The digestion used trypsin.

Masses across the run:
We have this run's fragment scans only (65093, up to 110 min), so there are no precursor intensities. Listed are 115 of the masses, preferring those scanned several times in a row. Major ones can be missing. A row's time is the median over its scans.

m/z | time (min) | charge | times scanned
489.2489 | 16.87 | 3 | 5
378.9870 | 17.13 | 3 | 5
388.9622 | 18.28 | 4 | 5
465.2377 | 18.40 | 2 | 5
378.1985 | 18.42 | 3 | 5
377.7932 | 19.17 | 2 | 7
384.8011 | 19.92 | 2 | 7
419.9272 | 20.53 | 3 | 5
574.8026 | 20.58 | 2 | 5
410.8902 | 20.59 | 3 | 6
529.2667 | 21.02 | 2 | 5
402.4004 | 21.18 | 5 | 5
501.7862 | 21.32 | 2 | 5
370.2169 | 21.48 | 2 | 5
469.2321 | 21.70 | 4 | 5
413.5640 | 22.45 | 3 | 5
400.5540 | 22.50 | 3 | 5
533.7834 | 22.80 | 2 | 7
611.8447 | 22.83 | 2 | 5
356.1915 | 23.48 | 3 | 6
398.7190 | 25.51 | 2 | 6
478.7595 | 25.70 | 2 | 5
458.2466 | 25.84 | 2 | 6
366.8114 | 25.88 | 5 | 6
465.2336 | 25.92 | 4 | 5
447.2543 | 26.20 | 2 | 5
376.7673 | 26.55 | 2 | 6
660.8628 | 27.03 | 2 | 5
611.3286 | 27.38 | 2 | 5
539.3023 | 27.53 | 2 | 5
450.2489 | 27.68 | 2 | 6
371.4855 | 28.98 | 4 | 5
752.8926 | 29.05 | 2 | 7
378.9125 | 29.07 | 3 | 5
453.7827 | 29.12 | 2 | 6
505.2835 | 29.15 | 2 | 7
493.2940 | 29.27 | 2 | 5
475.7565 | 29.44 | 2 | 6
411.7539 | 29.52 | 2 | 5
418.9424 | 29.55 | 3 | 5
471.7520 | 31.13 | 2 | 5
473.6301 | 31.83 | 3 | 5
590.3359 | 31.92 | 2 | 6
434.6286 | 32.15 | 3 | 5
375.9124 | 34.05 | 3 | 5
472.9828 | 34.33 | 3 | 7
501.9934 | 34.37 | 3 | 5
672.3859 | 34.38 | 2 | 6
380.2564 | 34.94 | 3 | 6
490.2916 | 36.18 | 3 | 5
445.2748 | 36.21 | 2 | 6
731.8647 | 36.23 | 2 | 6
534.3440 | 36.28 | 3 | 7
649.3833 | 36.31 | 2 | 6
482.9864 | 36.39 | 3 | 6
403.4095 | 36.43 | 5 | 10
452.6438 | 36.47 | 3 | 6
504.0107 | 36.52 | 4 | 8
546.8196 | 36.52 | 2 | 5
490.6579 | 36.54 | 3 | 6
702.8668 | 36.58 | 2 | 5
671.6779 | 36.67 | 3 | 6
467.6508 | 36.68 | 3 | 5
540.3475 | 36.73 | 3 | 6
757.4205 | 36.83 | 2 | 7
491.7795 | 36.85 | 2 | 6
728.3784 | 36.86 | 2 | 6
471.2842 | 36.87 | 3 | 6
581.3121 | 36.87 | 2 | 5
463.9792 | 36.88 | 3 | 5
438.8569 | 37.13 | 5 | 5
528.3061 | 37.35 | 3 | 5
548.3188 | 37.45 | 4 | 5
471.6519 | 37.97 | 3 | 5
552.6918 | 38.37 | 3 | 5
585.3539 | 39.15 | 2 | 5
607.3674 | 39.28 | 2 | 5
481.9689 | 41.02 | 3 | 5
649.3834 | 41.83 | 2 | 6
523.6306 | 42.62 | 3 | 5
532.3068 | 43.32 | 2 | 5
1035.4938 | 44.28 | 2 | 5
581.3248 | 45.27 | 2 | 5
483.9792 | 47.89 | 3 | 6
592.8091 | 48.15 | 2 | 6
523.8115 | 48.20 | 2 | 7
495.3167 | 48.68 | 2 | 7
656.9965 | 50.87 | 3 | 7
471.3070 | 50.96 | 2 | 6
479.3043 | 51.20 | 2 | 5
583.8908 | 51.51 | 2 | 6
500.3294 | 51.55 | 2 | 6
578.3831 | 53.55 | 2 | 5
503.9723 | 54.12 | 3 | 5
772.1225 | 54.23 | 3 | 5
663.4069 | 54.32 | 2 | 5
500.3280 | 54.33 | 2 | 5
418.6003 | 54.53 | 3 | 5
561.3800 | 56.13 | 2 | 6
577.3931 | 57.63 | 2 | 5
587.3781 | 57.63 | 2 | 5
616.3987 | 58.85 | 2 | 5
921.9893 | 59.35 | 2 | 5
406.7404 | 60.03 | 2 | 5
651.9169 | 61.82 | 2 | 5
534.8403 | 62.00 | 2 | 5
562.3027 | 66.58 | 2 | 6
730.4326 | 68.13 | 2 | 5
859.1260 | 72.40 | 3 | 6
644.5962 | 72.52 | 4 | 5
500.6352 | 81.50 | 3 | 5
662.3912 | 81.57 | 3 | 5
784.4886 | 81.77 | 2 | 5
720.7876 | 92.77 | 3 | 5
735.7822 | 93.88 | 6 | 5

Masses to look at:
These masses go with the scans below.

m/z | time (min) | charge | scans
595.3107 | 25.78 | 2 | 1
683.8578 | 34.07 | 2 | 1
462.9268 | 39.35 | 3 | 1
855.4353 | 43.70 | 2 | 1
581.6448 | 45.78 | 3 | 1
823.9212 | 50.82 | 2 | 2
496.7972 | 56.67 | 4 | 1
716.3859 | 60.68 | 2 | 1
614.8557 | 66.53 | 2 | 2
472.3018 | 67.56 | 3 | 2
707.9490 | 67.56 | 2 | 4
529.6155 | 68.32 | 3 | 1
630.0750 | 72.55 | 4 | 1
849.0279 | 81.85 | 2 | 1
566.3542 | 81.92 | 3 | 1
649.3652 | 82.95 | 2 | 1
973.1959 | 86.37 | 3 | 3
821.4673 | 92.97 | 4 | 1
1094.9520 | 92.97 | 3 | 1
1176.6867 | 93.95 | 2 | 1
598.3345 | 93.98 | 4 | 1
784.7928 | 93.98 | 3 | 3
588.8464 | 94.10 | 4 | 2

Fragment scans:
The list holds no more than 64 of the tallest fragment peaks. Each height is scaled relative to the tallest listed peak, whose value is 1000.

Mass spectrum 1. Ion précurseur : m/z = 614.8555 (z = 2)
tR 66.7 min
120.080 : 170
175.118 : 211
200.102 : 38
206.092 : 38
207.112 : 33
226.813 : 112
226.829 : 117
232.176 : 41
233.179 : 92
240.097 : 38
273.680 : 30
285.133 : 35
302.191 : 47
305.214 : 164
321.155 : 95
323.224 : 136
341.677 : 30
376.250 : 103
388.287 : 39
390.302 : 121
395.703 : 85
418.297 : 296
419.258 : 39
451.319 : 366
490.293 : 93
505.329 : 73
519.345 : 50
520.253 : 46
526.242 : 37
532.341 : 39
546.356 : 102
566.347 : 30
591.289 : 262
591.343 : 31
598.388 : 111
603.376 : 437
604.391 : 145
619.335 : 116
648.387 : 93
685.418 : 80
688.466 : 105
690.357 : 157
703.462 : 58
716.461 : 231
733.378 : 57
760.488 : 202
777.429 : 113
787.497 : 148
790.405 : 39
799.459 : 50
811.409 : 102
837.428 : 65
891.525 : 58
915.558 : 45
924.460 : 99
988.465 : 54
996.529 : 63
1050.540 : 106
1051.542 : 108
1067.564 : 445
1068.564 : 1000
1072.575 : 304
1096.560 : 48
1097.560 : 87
Top candidate: [+304.2071]-ISVVGMYR (99%)
Ion assignments: 418.297 [b1] | 175.118 [y1] | 760.488 [b5] | 305.214 [tag ion] | 604.391 [b3] | 390.302 [a1] | 811.409 [y7] | 321.155 [y2-17] | 505.329 [b2] | 891.525 [b6] | 703.462 [b4] | 526.242 [y4]
Likely also present: [+304.2071]-LQGIAQQNSFK[+304.2071], charge 3, m/z 614.70; its peaks: 451.319 [y1] | 546.356 [b2] | 598.388 [y2] | 603.376 [b3] | 685.418 [y3] | 716.461 [b4] | 787.497 [b5] | 799.459 [y4] | 915.558 [b6]

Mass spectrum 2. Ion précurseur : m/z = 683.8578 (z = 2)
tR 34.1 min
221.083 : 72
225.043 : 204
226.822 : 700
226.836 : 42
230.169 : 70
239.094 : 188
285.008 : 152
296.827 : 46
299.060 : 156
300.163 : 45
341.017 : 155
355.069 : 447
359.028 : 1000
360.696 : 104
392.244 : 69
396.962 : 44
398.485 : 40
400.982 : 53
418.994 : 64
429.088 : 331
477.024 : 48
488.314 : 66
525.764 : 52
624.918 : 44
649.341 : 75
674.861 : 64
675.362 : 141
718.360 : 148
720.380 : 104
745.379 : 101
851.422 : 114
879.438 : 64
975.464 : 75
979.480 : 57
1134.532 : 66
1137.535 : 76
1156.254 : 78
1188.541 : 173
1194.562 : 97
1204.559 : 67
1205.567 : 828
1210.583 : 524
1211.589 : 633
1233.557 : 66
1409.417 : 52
Top candidate: [+304.2071]-SQEAMQAAAR (90%)
Ion assignments: 718.360 [y7] | 851.422 [b5] | 720.380 [b4] | 649.341 [b3] | 975.464 [y9] | 392.244 [b1] | 979.480 [b6] | 300.163 [y3-17]

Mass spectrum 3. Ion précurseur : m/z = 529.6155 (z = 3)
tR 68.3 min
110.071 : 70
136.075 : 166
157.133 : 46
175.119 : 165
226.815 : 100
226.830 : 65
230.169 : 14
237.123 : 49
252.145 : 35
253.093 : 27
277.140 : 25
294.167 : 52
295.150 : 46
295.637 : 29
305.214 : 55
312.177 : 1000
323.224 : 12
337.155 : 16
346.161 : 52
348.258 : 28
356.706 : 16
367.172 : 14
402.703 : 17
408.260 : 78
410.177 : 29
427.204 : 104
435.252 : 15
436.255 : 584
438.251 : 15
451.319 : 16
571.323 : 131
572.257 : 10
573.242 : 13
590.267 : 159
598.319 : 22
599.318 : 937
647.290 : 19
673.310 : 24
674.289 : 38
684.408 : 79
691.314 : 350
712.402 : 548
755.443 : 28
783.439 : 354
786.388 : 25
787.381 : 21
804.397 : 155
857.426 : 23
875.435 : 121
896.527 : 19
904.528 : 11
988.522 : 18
Top candidate: [+304.2071]-MYLALTYDHR (99%)
Ion assignments: 312.177 [y2] | 599.318 [b2] | 436.255 [b1] | 712.402 [b3] | 783.439 [b4] | 691.314 [y5] | 136.075 [imm. Y] | 175.119 [y1] | 590.267 [y4] | 804.397 [y6] | 571.323 [a2] | 875.435 [y7] | 427.204 [y3] | 684.408 [a3] | 408.260 [a1] | 110.071 [imm. H] | 305.214 [tag ion] | 294.167 [y2-18] | 346.161 [y5^2] | 295.150 [y2-17] | 674.289 [y5-17] | 410.177 [y3-17] | 295.637 [y4^2] | 755.443 [a4] | 253.093 [internal DH] | 786.388 [y6-18] | 673.310 [y5-18] | 857.426 [y7-18] | 896.527 [b5] | 988.522 [y8] | 402.703 [y6^2] | 337.155 [y5-18^2] | 573.242 [y4-17] | 572.257 [y4-18]

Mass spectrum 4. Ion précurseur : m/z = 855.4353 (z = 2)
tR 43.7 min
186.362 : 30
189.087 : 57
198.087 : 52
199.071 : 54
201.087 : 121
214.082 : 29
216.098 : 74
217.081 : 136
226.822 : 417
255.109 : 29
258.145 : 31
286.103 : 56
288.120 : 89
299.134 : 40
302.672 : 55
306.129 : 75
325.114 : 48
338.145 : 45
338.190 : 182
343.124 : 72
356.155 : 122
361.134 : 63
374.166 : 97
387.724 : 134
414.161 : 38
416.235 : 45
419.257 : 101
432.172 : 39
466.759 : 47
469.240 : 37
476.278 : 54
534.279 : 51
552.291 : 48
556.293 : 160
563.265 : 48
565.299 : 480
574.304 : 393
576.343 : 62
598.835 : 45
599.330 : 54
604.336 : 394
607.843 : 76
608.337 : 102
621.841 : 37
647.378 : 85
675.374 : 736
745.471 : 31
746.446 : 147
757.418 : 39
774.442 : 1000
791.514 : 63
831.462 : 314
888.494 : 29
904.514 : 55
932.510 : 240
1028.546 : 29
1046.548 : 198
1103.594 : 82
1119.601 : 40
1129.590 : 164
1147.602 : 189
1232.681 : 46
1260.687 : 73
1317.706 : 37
Top candidate: [+304.2071]-NGQAVGTNTIGSSEA (99%)
Ion assignments: 774.442 [b5] | 675.374 [b4] | 604.336 [b3] | 831.462 [b6] | 932.510 [b7] | 1046.548 [b8] | 1147.602 [b9] | 1129.590 [b9-18] | 746.446 [a5] | 217.081 [internal SE] | 201.087 [y2-18] | 419.257 [b1] | 374.166 [internal GTNT] | 288.120 [y3-18] | 647.378 [a4] | 306.129 [y3] | 216.098 [internal TN] | 1260.687 [b10] | 361.134 [internal GSSE] | 576.343 [a3] | 189.087 [internal SE-28] | 904.514 [a7] | 476.278 [b2] | 199.071 [internal SE-18] | 198.087 [internal TN-18] | 563.265 [y6] | 1119.601 [a9] | 432.172 [y5-18] | 757.418 [b5-17] | 1317.706 [b11] | 258.145 [internal VGT] | 1028.546 [b8-18]

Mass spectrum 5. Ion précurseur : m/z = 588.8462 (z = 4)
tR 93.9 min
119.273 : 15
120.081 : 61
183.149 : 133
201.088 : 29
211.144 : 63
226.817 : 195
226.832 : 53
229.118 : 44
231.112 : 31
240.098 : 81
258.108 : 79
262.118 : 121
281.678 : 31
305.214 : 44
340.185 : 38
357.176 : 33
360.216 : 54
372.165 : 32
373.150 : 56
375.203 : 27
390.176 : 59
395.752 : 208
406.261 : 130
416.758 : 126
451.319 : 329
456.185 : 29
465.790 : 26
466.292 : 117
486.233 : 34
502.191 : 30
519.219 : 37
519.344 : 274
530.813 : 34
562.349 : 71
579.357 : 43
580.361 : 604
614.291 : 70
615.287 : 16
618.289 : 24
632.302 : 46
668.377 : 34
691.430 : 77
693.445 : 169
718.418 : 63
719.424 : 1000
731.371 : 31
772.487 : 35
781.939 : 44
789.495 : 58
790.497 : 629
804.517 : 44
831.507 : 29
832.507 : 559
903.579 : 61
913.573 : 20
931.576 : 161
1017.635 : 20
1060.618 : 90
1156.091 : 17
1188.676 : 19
Top candidate: [+304.2071]-TIAELVEQFNLPIEK[+304.2071] (99%)
Ion assignments: 719.424 [b4] | 790.497 [y4] | 580.361 [y2] | 832.507 [b5] | 451.319 [y1] | 519.344 [b2] | 395.752 [y4^2] | 693.445 [y3] | 931.576 [b6] | 183.149 [internal LP-28] | 406.261 [b1] | 262.118 [internal FN] | 1060.618 [b7] | 240.098 [internal EQ-18] | 258.108 [internal EQ] | 691.430 [a4] | 562.349 [y2-18] | 211.144 [internal LP] | 120.081 [imm. F] | 903.579 [y5] | 390.176 [internal QFN] | 804.517 [a5] | 229.118 [internal VE] | 305.214 [tag ion] | 340.185 [internal PIE] | 519.219 [internal EQFN] | 772.487 [y4-18] | 357.176 [internal VEQ] | 281.678 [y2-18^2] | 201.088 [internal AE] | 375.203 [internal FNL] | 913.573 [b6-18] | 1188.676 [b8]

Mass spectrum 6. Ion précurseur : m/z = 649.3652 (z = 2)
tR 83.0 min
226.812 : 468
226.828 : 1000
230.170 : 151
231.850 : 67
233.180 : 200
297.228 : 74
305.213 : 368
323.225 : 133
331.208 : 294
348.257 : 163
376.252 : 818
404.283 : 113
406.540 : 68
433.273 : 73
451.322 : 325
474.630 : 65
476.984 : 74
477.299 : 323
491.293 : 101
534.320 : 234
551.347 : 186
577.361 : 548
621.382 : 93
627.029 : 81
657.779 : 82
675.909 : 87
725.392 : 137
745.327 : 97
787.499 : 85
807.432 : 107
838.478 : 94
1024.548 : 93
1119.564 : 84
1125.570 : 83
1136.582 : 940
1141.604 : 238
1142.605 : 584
Top candidate: [+304.2071]-WSFLEGVR (90%)
Ion assignments: 305.213 [tag ion] | 331.208 [y3] | 725.392 [b3] | 807.432 [y7] | 491.293 [b1] | 838.478 [b4] | 1024.548 [b6]

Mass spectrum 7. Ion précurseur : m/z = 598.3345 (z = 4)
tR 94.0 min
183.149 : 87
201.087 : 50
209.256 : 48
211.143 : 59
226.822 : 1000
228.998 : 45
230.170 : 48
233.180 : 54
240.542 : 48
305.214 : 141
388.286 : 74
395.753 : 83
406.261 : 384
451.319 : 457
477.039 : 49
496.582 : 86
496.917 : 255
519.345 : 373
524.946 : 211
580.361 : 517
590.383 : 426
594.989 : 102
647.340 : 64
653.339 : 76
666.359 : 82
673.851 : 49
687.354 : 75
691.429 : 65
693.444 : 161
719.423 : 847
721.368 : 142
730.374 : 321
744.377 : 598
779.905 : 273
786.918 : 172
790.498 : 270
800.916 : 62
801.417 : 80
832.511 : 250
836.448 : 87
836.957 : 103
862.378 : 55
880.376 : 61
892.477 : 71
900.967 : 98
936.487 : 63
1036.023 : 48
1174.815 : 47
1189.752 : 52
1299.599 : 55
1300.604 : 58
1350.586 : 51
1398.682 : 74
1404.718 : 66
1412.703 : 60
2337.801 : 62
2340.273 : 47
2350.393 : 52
Against scan 5, the neutral mass is about 37.95 Da heavier. Shared peaks include that scan's b2, b4, b5, y1, y2, y3, y4 and y4^2.
Top candidate: [+304.2071]-TIAELVEQFNLPIEK[+304.2071] with a calcium ion in place of two protons (+37.947 Da); the site is not settled (90%)
Ion assignments: 719.423 [b4] | 580.361 [y2] | 451.319 [y1] | 590.383 [b3] | 406.261 [b1] | 519.345 [b2] | 730.374 [y9^2] | 779.905 [y10^2] | 790.498 [y4] | 832.511 [b5] | 693.444 [y3] | 721.368 [y9-18^2] | 305.214 [tag ion] | 836.957 [y11^2 iso1] | 900.967 [y12^2] | 836.448 [y11^2] | 183.149 [internal LP-28] | 395.753 [y4^2] | 691.429 [a4] | 936.487 [y13^2] | 211.143 [internal LP] | 201.087 [internal AE]

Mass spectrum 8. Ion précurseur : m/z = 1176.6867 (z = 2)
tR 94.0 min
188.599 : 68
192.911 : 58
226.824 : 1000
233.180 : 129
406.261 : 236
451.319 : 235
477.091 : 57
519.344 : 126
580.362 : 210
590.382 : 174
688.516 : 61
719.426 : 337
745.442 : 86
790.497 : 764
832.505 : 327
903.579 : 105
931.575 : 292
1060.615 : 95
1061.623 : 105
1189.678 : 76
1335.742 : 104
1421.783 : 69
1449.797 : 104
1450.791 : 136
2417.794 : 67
The same neutral mass as scan 5, at another charge and at about the same time. The peaks in common include that scan's b4, b5, b6, b7, y1, y2, y4 and y5.
Top candidate: [+304.2071]-TIAELVEQFNLPIEK[+304.2071] (99%)
Ion assignments: 790.497 [y4] | 719.426 [b4] | 832.505 [b5] | 931.575 [b6] | 406.261 [b1] | 451.319 [y1] | 580.362 [y2] | 590.382 [b3] | 1450.791 [b10 iso1] | 519.344 [b2] | 903.579 [y5] | 1061.623 [b7 iso1] | 1335.742 [b9] | 1449.797 [b10] | 1060.615 [b7] | 1421.783 [y9]

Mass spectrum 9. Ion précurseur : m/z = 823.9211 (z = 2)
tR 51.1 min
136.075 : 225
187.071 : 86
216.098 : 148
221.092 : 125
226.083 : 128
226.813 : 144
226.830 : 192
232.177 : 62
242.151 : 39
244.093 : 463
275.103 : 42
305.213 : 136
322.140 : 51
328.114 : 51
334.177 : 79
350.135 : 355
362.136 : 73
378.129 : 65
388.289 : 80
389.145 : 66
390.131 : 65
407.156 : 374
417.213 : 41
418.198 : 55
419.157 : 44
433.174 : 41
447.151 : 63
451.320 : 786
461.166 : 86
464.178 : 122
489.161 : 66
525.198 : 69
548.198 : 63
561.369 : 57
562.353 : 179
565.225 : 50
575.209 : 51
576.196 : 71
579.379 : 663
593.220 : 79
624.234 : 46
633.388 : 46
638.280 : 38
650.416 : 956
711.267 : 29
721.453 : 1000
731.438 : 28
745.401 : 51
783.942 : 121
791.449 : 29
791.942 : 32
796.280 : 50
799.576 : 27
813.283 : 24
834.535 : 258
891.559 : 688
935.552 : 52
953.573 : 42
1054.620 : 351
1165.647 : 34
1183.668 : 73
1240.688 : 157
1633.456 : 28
Top candidate: NEYGEYGLAAQK[+304.2071] (99%)
Ion assignments: 721.453 [y4] | 650.416 [y3] | 451.320 [y1] | 891.559 [y6] | 579.379 [y2] | 244.093 [b2] | 407.156 [b3] | 350.135 [internal EYG] | 1054.620 [y7] | 834.535 [y5] | 136.075 [imm. Y] | 562.353 [y2-17] | 1240.688 [y9] | 216.098 [a2] | 305.213 [tag ion] | 226.083 [b2-18] | 221.092 [internal YG] | 464.178 [b4] | 187.071 [internal GE] | 334.177 [internal YGL] | 593.220 [b5] | 1183.668 [y8] | 576.196 [b5-17] | 389.145 [b3-18] | 390.131 [b3-17] | 447.151 [b4-17] | 561.369 [y2-18] | 575.209 [b5-18] | 796.280 [b7-17] | 565.225 [a5] | 633.388 [y3-17] | 242.151 [internal GLA] | 1165.647 [y8-18]

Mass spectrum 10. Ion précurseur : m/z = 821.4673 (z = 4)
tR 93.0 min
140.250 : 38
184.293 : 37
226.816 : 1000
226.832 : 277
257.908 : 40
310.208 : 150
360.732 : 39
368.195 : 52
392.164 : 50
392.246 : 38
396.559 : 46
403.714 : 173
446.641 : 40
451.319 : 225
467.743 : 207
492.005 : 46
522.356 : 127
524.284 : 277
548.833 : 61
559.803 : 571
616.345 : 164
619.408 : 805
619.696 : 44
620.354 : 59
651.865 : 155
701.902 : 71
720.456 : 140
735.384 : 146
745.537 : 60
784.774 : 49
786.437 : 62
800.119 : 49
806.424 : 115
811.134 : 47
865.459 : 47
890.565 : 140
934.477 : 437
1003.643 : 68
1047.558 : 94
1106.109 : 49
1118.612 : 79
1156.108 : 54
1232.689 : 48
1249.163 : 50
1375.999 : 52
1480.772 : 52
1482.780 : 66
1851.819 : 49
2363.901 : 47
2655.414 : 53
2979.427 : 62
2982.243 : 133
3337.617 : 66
Top candidate: [+304.2071]-SLDDAQIALAVINTTYASQIGLTPAK[+304.2071] (99%)
Ion assignments: 619.408 [y3] | 934.477 [b6] | 451.319 [y1] | 310.208 [y3^2] | 735.384 [b4] | 720.456 [y4] | 890.565 [y6] | 522.356 [y2] | 806.424 [b5] | 1047.558 [b7] | 1003.643 [y7] | 620.354 [b3] | 360.732 [y4^2] | 392.246 [b1]

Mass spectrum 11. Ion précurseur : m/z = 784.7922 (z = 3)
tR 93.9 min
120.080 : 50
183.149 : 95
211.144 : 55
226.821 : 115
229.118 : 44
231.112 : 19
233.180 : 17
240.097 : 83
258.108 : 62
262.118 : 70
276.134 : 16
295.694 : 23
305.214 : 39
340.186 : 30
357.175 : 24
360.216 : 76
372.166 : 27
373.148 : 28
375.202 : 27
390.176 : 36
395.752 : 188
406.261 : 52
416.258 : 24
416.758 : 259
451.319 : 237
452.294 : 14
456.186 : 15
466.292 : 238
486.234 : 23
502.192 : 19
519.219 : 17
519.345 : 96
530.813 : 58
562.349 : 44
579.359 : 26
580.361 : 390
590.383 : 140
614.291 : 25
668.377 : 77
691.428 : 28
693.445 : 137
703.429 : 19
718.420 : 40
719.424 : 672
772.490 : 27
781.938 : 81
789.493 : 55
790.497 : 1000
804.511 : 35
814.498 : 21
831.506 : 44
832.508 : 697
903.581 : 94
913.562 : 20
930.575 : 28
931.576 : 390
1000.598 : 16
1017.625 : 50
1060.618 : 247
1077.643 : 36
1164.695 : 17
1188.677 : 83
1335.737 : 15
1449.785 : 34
Same neutral mass as scan 5, at another charge and at about the same time. The peaks in common include scan 5's b7, b8, y1, y2, y3, y4, y4^2 and y5.
Top candidate: [+304.2071]-TIAELVEQFNLPIEK[+304.2071] (99%)
Ion assignments: 790.497 [y4] | 832.508 [b5] | 719.424 [b4] | 580.361 [y2] | 931.576 [b6] | 1060.618 [b7] | 451.319 [y1] | 395.752 [y4^2] | 590.383 [b3] | 693.445 [y3] | 519.345 [b2] | 183.149 [internal LP-28] | 903.581 [y5] | 240.097 [internal EQ-18] | 1188.677 [b8] | 262.118 [internal FN] | 258.108 [internal EQ] | 211.144 [internal LP] | 406.261 [b1] | 1017.625 [y6] | 120.080 [imm. F] | 562.349 [y2-18] | 229.118 [internal VE] | 305.214 [tag ion] | 390.176 [internal QFN] | 804.511 [a5] | 1449.785 [b10] | 340.186 [internal PIE] | 691.428 [a4] | 375.202 [internal FNL] | 772.490 [y4-18] | 357.175 [internal VEQ] | 814.498 [b5-18] | 913.562 [b6-18] | 519.219 [internal EQFN] | 1164.695 [y7] | 276.134 [internal QF] | 1000.598 [y6-17] | 1335.737 [b9] | 452.294 [y5^2]

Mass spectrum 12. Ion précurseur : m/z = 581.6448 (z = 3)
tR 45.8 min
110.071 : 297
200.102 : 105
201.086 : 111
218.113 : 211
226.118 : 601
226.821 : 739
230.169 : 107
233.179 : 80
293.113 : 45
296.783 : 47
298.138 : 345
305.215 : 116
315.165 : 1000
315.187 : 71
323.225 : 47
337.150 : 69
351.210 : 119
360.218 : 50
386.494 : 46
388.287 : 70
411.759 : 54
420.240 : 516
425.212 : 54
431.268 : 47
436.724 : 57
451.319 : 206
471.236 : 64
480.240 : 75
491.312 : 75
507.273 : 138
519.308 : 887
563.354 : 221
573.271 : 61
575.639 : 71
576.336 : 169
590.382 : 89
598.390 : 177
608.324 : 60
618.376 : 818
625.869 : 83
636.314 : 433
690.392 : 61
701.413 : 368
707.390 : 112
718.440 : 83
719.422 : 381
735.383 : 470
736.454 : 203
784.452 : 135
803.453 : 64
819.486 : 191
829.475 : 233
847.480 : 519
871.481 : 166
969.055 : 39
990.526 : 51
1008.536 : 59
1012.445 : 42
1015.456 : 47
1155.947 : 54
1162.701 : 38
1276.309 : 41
Top candidate: [+304.2071]-SDEVHSADFK[+304.2071] (98%)
Ion assignments: 735.383 [b4] | 636.314 [b3] | 110.071 [imm. H] | 451.319 [y1] | 598.390 [y2] | 871.481 [y5] | 507.273 [b2] | 784.452 [y4] | 305.215 [tag ion] | 707.390 [a4] | 480.240 [b6^2] | 575.639 [p-18^3] | 471.236 [b6-18^2] | 573.271 [b8^2] | 608.324 [a3] | 1008.536 [y6] | 436.724 [b5^2] | 990.526 [y6-18]
Likely also present: [+304.2071]-DVVTQPQA, charge 2, m/z 581.32; its peaks: 218.113 [y2] | 315.165 [y3] | 519.308 [b2] | 618.376 [b3] | 719.422 [b4] | 847.480 [b5]

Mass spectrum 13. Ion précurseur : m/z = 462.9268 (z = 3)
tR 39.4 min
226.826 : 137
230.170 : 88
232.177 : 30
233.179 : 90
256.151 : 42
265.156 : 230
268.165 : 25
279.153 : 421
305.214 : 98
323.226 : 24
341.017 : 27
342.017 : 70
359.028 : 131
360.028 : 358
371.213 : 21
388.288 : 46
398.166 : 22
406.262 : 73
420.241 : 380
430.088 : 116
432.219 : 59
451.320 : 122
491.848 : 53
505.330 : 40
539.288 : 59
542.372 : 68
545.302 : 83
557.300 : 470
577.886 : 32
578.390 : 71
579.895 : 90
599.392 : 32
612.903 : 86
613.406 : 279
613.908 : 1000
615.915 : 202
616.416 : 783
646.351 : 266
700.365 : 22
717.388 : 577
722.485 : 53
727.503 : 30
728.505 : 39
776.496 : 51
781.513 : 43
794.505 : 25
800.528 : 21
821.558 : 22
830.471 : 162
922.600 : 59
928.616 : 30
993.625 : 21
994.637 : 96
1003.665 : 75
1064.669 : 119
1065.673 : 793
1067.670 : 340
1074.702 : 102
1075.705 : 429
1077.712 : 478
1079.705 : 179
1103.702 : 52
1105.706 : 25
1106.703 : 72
Top candidate: [+304.2071]-N[+0.9840]HIATLQER (99%)
Ion assignments: 717.388 [y6] | 557.300 [b2] | 279.153 [b2^2] | 420.241 [b1] | 646.351 [y5] | 830.471 [y7] | 305.214 [tag ion] | 545.302 [y4] | 539.288 [b2-18] | 432.219 [y3] | 700.365 [y6-17] | 371.213 [b4^2]

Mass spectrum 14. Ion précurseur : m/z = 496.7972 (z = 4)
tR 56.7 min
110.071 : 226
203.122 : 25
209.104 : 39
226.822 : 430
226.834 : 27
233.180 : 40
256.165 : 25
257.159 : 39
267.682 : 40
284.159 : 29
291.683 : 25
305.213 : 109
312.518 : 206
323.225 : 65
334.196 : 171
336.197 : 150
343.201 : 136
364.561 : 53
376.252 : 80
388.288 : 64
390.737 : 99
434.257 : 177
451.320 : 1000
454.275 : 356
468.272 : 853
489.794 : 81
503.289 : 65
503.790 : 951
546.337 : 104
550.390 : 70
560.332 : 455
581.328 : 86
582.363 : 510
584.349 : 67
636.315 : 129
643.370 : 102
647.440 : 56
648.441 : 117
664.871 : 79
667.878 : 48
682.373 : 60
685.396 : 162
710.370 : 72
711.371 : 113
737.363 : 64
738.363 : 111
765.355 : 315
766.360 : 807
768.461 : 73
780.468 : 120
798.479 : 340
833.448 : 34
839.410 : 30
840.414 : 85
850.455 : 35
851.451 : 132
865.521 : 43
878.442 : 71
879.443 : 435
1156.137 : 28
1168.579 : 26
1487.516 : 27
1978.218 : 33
Top candidate: [+304.2071]-AHATIHALPSVMK[+304.2071] (99%)
Ion assignments: 451.320 [y1] | 503.790 [b7^2] | 468.272 [b6^2] | 582.363 [y2] | 560.332 [b8^2] | 798.479 [b5] | 110.071 [imm. H] | 312.518 [b6^3] | 334.196 [b4-18^2] | 685.396 [b4] | 336.197 [b7^3] | 343.201 [b4^2] | 780.468 [b5-18] | 305.213 [tag ion] | 643.370 [b10-18^2] | 390.737 [b5-18^2] | 376.252 [b1] | 768.461 [y4] | 584.349 [b3] | 865.521 [y5] | 209.104 [internal HA] | 257.159 [b2^2] | 284.159 [internal PSV] | 291.683 [y2^2]

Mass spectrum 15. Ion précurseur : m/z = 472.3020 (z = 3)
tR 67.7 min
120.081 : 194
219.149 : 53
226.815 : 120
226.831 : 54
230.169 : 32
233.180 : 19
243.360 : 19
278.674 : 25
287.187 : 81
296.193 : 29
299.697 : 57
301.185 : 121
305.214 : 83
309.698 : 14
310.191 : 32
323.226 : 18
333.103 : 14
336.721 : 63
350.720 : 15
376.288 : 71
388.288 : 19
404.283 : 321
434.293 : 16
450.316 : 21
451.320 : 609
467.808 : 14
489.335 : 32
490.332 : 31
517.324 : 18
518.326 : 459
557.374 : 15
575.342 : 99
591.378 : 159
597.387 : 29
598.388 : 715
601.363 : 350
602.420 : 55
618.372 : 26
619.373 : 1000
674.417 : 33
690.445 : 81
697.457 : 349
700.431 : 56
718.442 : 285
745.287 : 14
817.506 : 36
Top candidate: [+304.2071]-VNTVVFK[+304.2071] (99%)
Ion assignments: 619.373 [b3] | 598.388 [y2] | 451.320 [y1] | 518.326 [b2] | 601.363 [b3-18] | 697.457 [y3] | 404.283 [b1] | 718.442 [b4] | 120.081 [imm. F] | 591.378 [a3] | 305.214 [tag ion] | 690.445 [a4] | 376.288 [a1] | 299.697 [y2^2] | 700.431 [b4-18] | 817.506 [b5] | 490.332 [a2] | 434.293 [y1-17]

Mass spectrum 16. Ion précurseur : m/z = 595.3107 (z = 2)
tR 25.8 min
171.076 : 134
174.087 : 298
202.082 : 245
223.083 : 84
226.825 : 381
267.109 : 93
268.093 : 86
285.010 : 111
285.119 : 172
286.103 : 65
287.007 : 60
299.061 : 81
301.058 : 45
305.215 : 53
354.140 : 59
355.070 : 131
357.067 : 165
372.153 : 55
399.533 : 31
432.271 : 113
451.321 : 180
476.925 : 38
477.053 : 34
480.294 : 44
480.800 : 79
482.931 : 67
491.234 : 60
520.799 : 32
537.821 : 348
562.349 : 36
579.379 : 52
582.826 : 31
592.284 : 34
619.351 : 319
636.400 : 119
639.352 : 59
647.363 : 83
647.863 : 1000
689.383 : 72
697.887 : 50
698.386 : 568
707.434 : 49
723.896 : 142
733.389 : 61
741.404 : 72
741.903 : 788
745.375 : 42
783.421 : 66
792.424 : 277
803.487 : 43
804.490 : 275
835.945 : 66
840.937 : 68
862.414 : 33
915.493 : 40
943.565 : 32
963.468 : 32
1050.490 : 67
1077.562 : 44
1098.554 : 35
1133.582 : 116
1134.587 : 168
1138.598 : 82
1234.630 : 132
Top candidate: unknown

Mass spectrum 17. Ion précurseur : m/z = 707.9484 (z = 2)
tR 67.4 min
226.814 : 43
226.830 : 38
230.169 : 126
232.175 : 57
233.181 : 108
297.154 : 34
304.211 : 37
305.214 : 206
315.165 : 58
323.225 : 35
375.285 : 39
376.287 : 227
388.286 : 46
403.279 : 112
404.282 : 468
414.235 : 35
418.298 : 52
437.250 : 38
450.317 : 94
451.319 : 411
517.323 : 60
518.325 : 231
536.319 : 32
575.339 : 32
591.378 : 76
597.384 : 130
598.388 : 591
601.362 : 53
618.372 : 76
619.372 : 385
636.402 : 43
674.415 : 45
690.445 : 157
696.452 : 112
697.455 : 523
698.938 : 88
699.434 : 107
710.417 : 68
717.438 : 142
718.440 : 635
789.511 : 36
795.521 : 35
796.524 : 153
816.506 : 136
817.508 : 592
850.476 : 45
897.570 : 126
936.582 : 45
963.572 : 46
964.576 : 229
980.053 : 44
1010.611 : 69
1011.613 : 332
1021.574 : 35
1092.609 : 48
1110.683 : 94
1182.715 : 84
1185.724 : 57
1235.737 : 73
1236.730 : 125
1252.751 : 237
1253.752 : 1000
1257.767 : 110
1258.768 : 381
The same neutral mass as scan 15, at another charge and at about the same time. Recurring here: that scan's b1, b2, b3, b4, b5, y1, y2 and y3.
Top candidate: [+304.2071]-VNTVVFK[+304.2071] (99%)
Ion assignments: 718.440 [b4] | 817.508 [b5] | 598.388 [y2] | 697.455 [y3] | 404.282 [b1] | 451.319 [y1] | 619.372 [b3] | 1011.613 [y6] | 518.325 [b2] | 964.576 [b6] | 376.287 [a1] | 305.214 [tag ion] | 690.445 [a4] | 796.524 [y4] | 897.570 [y5] | 699.434 [p-17^2] | 698.938 [p-18^2] | 591.378 [a3] | 315.165 [internal NTV] | 601.362 [b3-18] | 936.582 [a6] | 789.511 [a5] | 414.235 [internal NTVV] | 297.154 [internal NTV-18]

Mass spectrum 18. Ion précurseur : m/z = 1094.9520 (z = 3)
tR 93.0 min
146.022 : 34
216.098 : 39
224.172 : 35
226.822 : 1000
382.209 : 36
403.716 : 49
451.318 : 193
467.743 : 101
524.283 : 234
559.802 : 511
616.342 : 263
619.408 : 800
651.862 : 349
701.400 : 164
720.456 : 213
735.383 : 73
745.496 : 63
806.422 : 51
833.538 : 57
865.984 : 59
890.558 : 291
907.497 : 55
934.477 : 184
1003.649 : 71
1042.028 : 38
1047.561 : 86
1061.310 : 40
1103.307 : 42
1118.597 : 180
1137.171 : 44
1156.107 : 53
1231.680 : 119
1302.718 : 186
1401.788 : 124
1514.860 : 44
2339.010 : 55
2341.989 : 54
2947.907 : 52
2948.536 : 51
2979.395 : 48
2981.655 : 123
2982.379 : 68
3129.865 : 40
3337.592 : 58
The same neutral mass as scan 10, in a different charge state and at about the same time. The peaks in common include scan 10's b5, b6, b7, y1, y3, y4, y6 and y7.
Top candidate: [+304.2071]-SLDDAQIALAVINTTYASQIGLTPAK[+304.2071] (99%)
Ion assignments: 619.408 [y3] | 890.558 [y6] | 720.456 [y4] | 451.318 [y1] | 1302.718 [b10] | 934.477 [b6] | 1118.597 [b8] | 1401.788 [b11] | 1231.680 [b9] | 1047.561 [b7] | 735.383 [b4] | 1003.649 [y7] | 833.538 [y5] | 806.422 [b5] | 1514.860 [b12] | 216.098 [internal NT]

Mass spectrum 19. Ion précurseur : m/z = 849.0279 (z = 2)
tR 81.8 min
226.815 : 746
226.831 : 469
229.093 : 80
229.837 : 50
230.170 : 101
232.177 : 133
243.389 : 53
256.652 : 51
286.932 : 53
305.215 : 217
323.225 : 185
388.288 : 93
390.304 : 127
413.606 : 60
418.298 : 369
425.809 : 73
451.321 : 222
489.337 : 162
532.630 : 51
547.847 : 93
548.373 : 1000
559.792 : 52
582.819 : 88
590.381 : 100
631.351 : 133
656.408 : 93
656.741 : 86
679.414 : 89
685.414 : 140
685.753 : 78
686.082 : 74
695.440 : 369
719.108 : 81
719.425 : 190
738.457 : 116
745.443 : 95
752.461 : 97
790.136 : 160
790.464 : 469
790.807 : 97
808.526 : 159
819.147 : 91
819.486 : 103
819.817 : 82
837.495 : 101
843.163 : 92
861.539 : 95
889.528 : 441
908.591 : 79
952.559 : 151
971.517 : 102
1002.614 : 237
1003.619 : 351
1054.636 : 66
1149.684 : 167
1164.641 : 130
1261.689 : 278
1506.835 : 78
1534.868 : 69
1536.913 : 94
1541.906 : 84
Top candidate: [+304.2071]-IATEAVLFPK[+304.2071] (99%)
Ion assignments: 548.373 [y2] | 790.464 [b5] | 889.528 [b6] | 418.298 [b1] | 695.440 [y3] | 1002.614 [b7] | 451.321 [y1] | 305.215 [tag ion] | 719.425 [b4] | 1149.684 [b8] | 489.337 [b2] | 808.526 [y4] | 390.304 [a1] | 590.381 [b3] | 861.539 [a6]

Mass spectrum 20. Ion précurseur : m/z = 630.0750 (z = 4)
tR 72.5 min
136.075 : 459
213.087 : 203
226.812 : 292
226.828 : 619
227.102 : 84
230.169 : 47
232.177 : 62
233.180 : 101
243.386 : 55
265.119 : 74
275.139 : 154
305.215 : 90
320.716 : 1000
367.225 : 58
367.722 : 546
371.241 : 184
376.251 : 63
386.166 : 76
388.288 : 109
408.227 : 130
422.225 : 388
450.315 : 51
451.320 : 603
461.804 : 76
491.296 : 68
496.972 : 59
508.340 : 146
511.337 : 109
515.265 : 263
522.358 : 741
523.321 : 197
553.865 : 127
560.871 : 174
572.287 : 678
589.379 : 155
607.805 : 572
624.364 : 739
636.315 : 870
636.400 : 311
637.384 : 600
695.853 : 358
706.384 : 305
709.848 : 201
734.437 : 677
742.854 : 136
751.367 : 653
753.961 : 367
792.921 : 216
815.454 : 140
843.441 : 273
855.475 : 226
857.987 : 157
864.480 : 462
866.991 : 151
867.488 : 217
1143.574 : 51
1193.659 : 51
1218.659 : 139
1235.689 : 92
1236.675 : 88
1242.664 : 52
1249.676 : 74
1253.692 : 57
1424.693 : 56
Top candidate: [+304.2071]-WTNHWNAGFTYTPDAK[+304.2071] (99%)
Ion assignments: 636.315 [b8^2] | 522.358 [y2] | 572.287 [b6^2] | 734.437 [y4] | 751.367 [b10-18^2] | 451.320 [y1] | 637.384 [y3] | 607.805 [b7^2] | 367.722 [y4^2] | 136.075 [imm. Y] | 422.225 [b4^2] | 706.384 [b3] | 843.441 [b4] | 515.265 [b5^2] | 213.087 [internal PD] | 709.848 [b9^2] | 815.454 [a4] | 305.215 [tag ion] | 265.119 [internal TY] | 491.296 [b1] | 1143.574 [b6]

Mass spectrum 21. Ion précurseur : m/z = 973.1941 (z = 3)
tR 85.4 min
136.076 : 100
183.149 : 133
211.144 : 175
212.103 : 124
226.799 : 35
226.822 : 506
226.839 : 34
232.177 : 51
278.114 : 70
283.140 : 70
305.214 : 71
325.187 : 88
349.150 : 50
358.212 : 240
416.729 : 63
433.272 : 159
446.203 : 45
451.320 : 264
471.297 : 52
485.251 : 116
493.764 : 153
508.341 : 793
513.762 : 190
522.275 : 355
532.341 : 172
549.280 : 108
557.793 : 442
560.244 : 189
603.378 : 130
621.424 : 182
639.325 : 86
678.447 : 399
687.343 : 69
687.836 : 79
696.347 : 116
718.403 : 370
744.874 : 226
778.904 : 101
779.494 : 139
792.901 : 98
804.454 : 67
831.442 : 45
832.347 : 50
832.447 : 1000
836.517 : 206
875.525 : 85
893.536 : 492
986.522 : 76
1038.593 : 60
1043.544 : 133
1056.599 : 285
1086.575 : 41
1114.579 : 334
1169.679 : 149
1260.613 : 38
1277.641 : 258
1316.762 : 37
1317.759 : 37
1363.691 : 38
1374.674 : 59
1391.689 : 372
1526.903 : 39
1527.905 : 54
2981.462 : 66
Top candidate: [+304.2071]-QVADNPGGAYNPLFLYGGTGLGK[+304.2071] (99%)
Ion assignments: 832.447 [b5] | 508.341 [y2] | 893.536 [y7] | 678.447 [y4] | 1391.689 [b11] | 718.403 [b4] | 1114.579 [b9] | 1056.599 [y8] | 451.320 [y1] | 1277.641 [b10] | 358.212 [internal PLF] | 836.517 [y6] | 560.244 [internal PGGAYN] | 621.424 [y3] | 211.144 [internal PL] | 532.341 [b2] | 433.272 [b1] | 1169.679 [y9] | 779.494 [y5] | 183.149 [internal PL-28] | 1043.544 [b8] | 603.378 [b3] | 212.103 [internal NP] | 136.076 [imm. Y] | 325.187 [internal NPL] | 875.525 [y7-18] | 986.522 [b7] | 305.214 [tag ion] | 283.140 [internal PGGA] | 278.114 [internal YN] | 804.454 [a5] | 1038.593 [y8-18] | 471.297 [internal PLFL] | 349.150 [internal AYN] | 446.203 [internal AYNP] | 1363.691 [a11] | 1260.613 [b10-17] | 1317.759 [y10 iso1] | 1316.762 [y10]

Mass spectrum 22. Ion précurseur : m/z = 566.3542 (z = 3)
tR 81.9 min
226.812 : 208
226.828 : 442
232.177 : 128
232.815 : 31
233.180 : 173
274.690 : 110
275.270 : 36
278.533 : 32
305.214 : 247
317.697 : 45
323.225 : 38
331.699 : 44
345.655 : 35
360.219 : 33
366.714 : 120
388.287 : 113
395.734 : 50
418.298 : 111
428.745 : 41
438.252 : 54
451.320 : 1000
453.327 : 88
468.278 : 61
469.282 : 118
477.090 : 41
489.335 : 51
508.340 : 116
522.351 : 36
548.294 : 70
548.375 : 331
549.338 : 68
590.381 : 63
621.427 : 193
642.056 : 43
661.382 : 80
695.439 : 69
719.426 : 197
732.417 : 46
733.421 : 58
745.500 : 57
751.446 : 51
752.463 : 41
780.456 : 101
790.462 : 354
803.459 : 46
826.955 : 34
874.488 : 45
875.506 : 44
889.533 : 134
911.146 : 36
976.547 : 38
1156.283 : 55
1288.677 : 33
The same neutral mass as scan 19, in a different charge state and at about the same time. Shared peaks include that scan's b2, b3, b4, b5, b6, y1, y2 and y3.
Top candidate: [+304.2071]-IATEAVLFPK[+304.2071] (99%)
Ion assignments: 451.320 [y1] | 790.462 [b5] | 548.375 [y2] | 305.214 [tag ion] | 719.426 [b4] | 889.533 [b6] | 418.298 [b1] | 274.690 [y2^2] | 695.439 [y3] | 590.381 [b3] | 489.335 [b2]

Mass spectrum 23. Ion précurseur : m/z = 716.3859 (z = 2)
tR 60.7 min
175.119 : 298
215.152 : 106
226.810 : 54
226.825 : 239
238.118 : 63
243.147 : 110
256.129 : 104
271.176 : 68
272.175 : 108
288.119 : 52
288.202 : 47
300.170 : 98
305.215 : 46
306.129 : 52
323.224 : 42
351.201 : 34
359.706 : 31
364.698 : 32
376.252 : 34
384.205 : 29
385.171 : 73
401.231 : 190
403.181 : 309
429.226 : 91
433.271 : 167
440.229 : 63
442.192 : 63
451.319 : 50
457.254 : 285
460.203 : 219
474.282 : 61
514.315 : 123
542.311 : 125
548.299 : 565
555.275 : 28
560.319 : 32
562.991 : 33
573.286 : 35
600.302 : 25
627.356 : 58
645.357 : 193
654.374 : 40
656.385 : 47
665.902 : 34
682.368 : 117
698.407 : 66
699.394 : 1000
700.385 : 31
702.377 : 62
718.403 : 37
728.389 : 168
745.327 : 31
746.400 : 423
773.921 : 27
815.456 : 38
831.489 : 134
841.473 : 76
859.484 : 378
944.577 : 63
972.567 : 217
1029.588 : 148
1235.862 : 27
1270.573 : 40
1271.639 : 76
Top candidate: [+304.2071]-QDPTILGPTGE (99%)
Ion assignments: 548.299 [b2] | 746.400 [b4] | 859.484 [b5] | 403.181 [y4] | 460.203 [y5] | 972.567 [b6] | 645.357 [b3] | 728.389 [b4-18] | 433.271 [b1] | 1029.588 [b7] | 831.489 [a5] | 256.129 [internal GPT] | 841.473 [b5-18] | 385.171 [y4-18] | 442.192 [y5-18] | 944.577 [a6] | 238.118 [internal GPT-18] | 288.119 [y3-18] | 306.129 [y3] | 305.215 [tag ion] | 718.403 [a4] | 573.286 [y6] | 555.275 [y6-18]

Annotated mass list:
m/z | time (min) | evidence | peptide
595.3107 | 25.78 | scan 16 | unlabelled
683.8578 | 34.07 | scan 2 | [+304.2071]-SQEAMQAAAR
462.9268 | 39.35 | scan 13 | [+304.2071]-N[+0.9840]HIATLQER
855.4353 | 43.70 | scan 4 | [+304.2071]-NGQAVGTNTIGSSEA
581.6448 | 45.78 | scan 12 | [+304.2071]-SDEVHSADFK[+304.2071]
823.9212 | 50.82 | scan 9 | NEYGEYGLAAQK[+304.2071]
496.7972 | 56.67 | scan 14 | [+304.2071]-AHATIHALPSVMK[+304.2071]
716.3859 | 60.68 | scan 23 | [+304.2071]-QDPTILGPTGE
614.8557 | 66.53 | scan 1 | [+304.2071]-ISVVGMYR
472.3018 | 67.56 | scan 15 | [+304.2071]-VNTVVFK[+304.2071]
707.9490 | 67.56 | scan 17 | [+304.2071]-VNTVVFK[+304.2071]
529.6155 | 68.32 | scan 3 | [+304.2071]-MYLALTYDHR
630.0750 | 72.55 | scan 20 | [+304.2071]-WTNHWNAGFTYTPDAK[+304.2071]
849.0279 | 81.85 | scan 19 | [+304.2071]-IATEAVLFPK[+304.2071]
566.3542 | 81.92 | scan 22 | [+304.2071]-IATEAVLFPK[+304.2071]
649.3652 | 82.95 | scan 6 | [+304.2071]-WSFLEGVR
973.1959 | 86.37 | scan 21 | [+304.2071]-QVADNPGGAYNPLFLYGGTGLGK[+304.2071]
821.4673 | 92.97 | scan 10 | [+304.2071]-SLDDAQIALAVINTTYASQIGLTPAK[+304.2071]
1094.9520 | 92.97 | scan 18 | [+304.2071]-SLDDAQIALAVINTTYASQIGLTPAK[+304.2071]
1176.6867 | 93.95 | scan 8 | [+304.2071]-TIAELVEQFNLPIEK[+304.2071]
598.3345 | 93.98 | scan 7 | [+304.2071]-TIAELVEQFNLPIEK[+304.2071] and a calcium ion in place of two protons (+37.947 Da), position not fixed by the fragments
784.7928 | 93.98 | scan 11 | [+304.2071]-TIAELVEQFNLPIEK[+304.2071]
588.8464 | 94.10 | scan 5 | [+304.2071]-TIAELVEQFNLPIEK[+304.2071]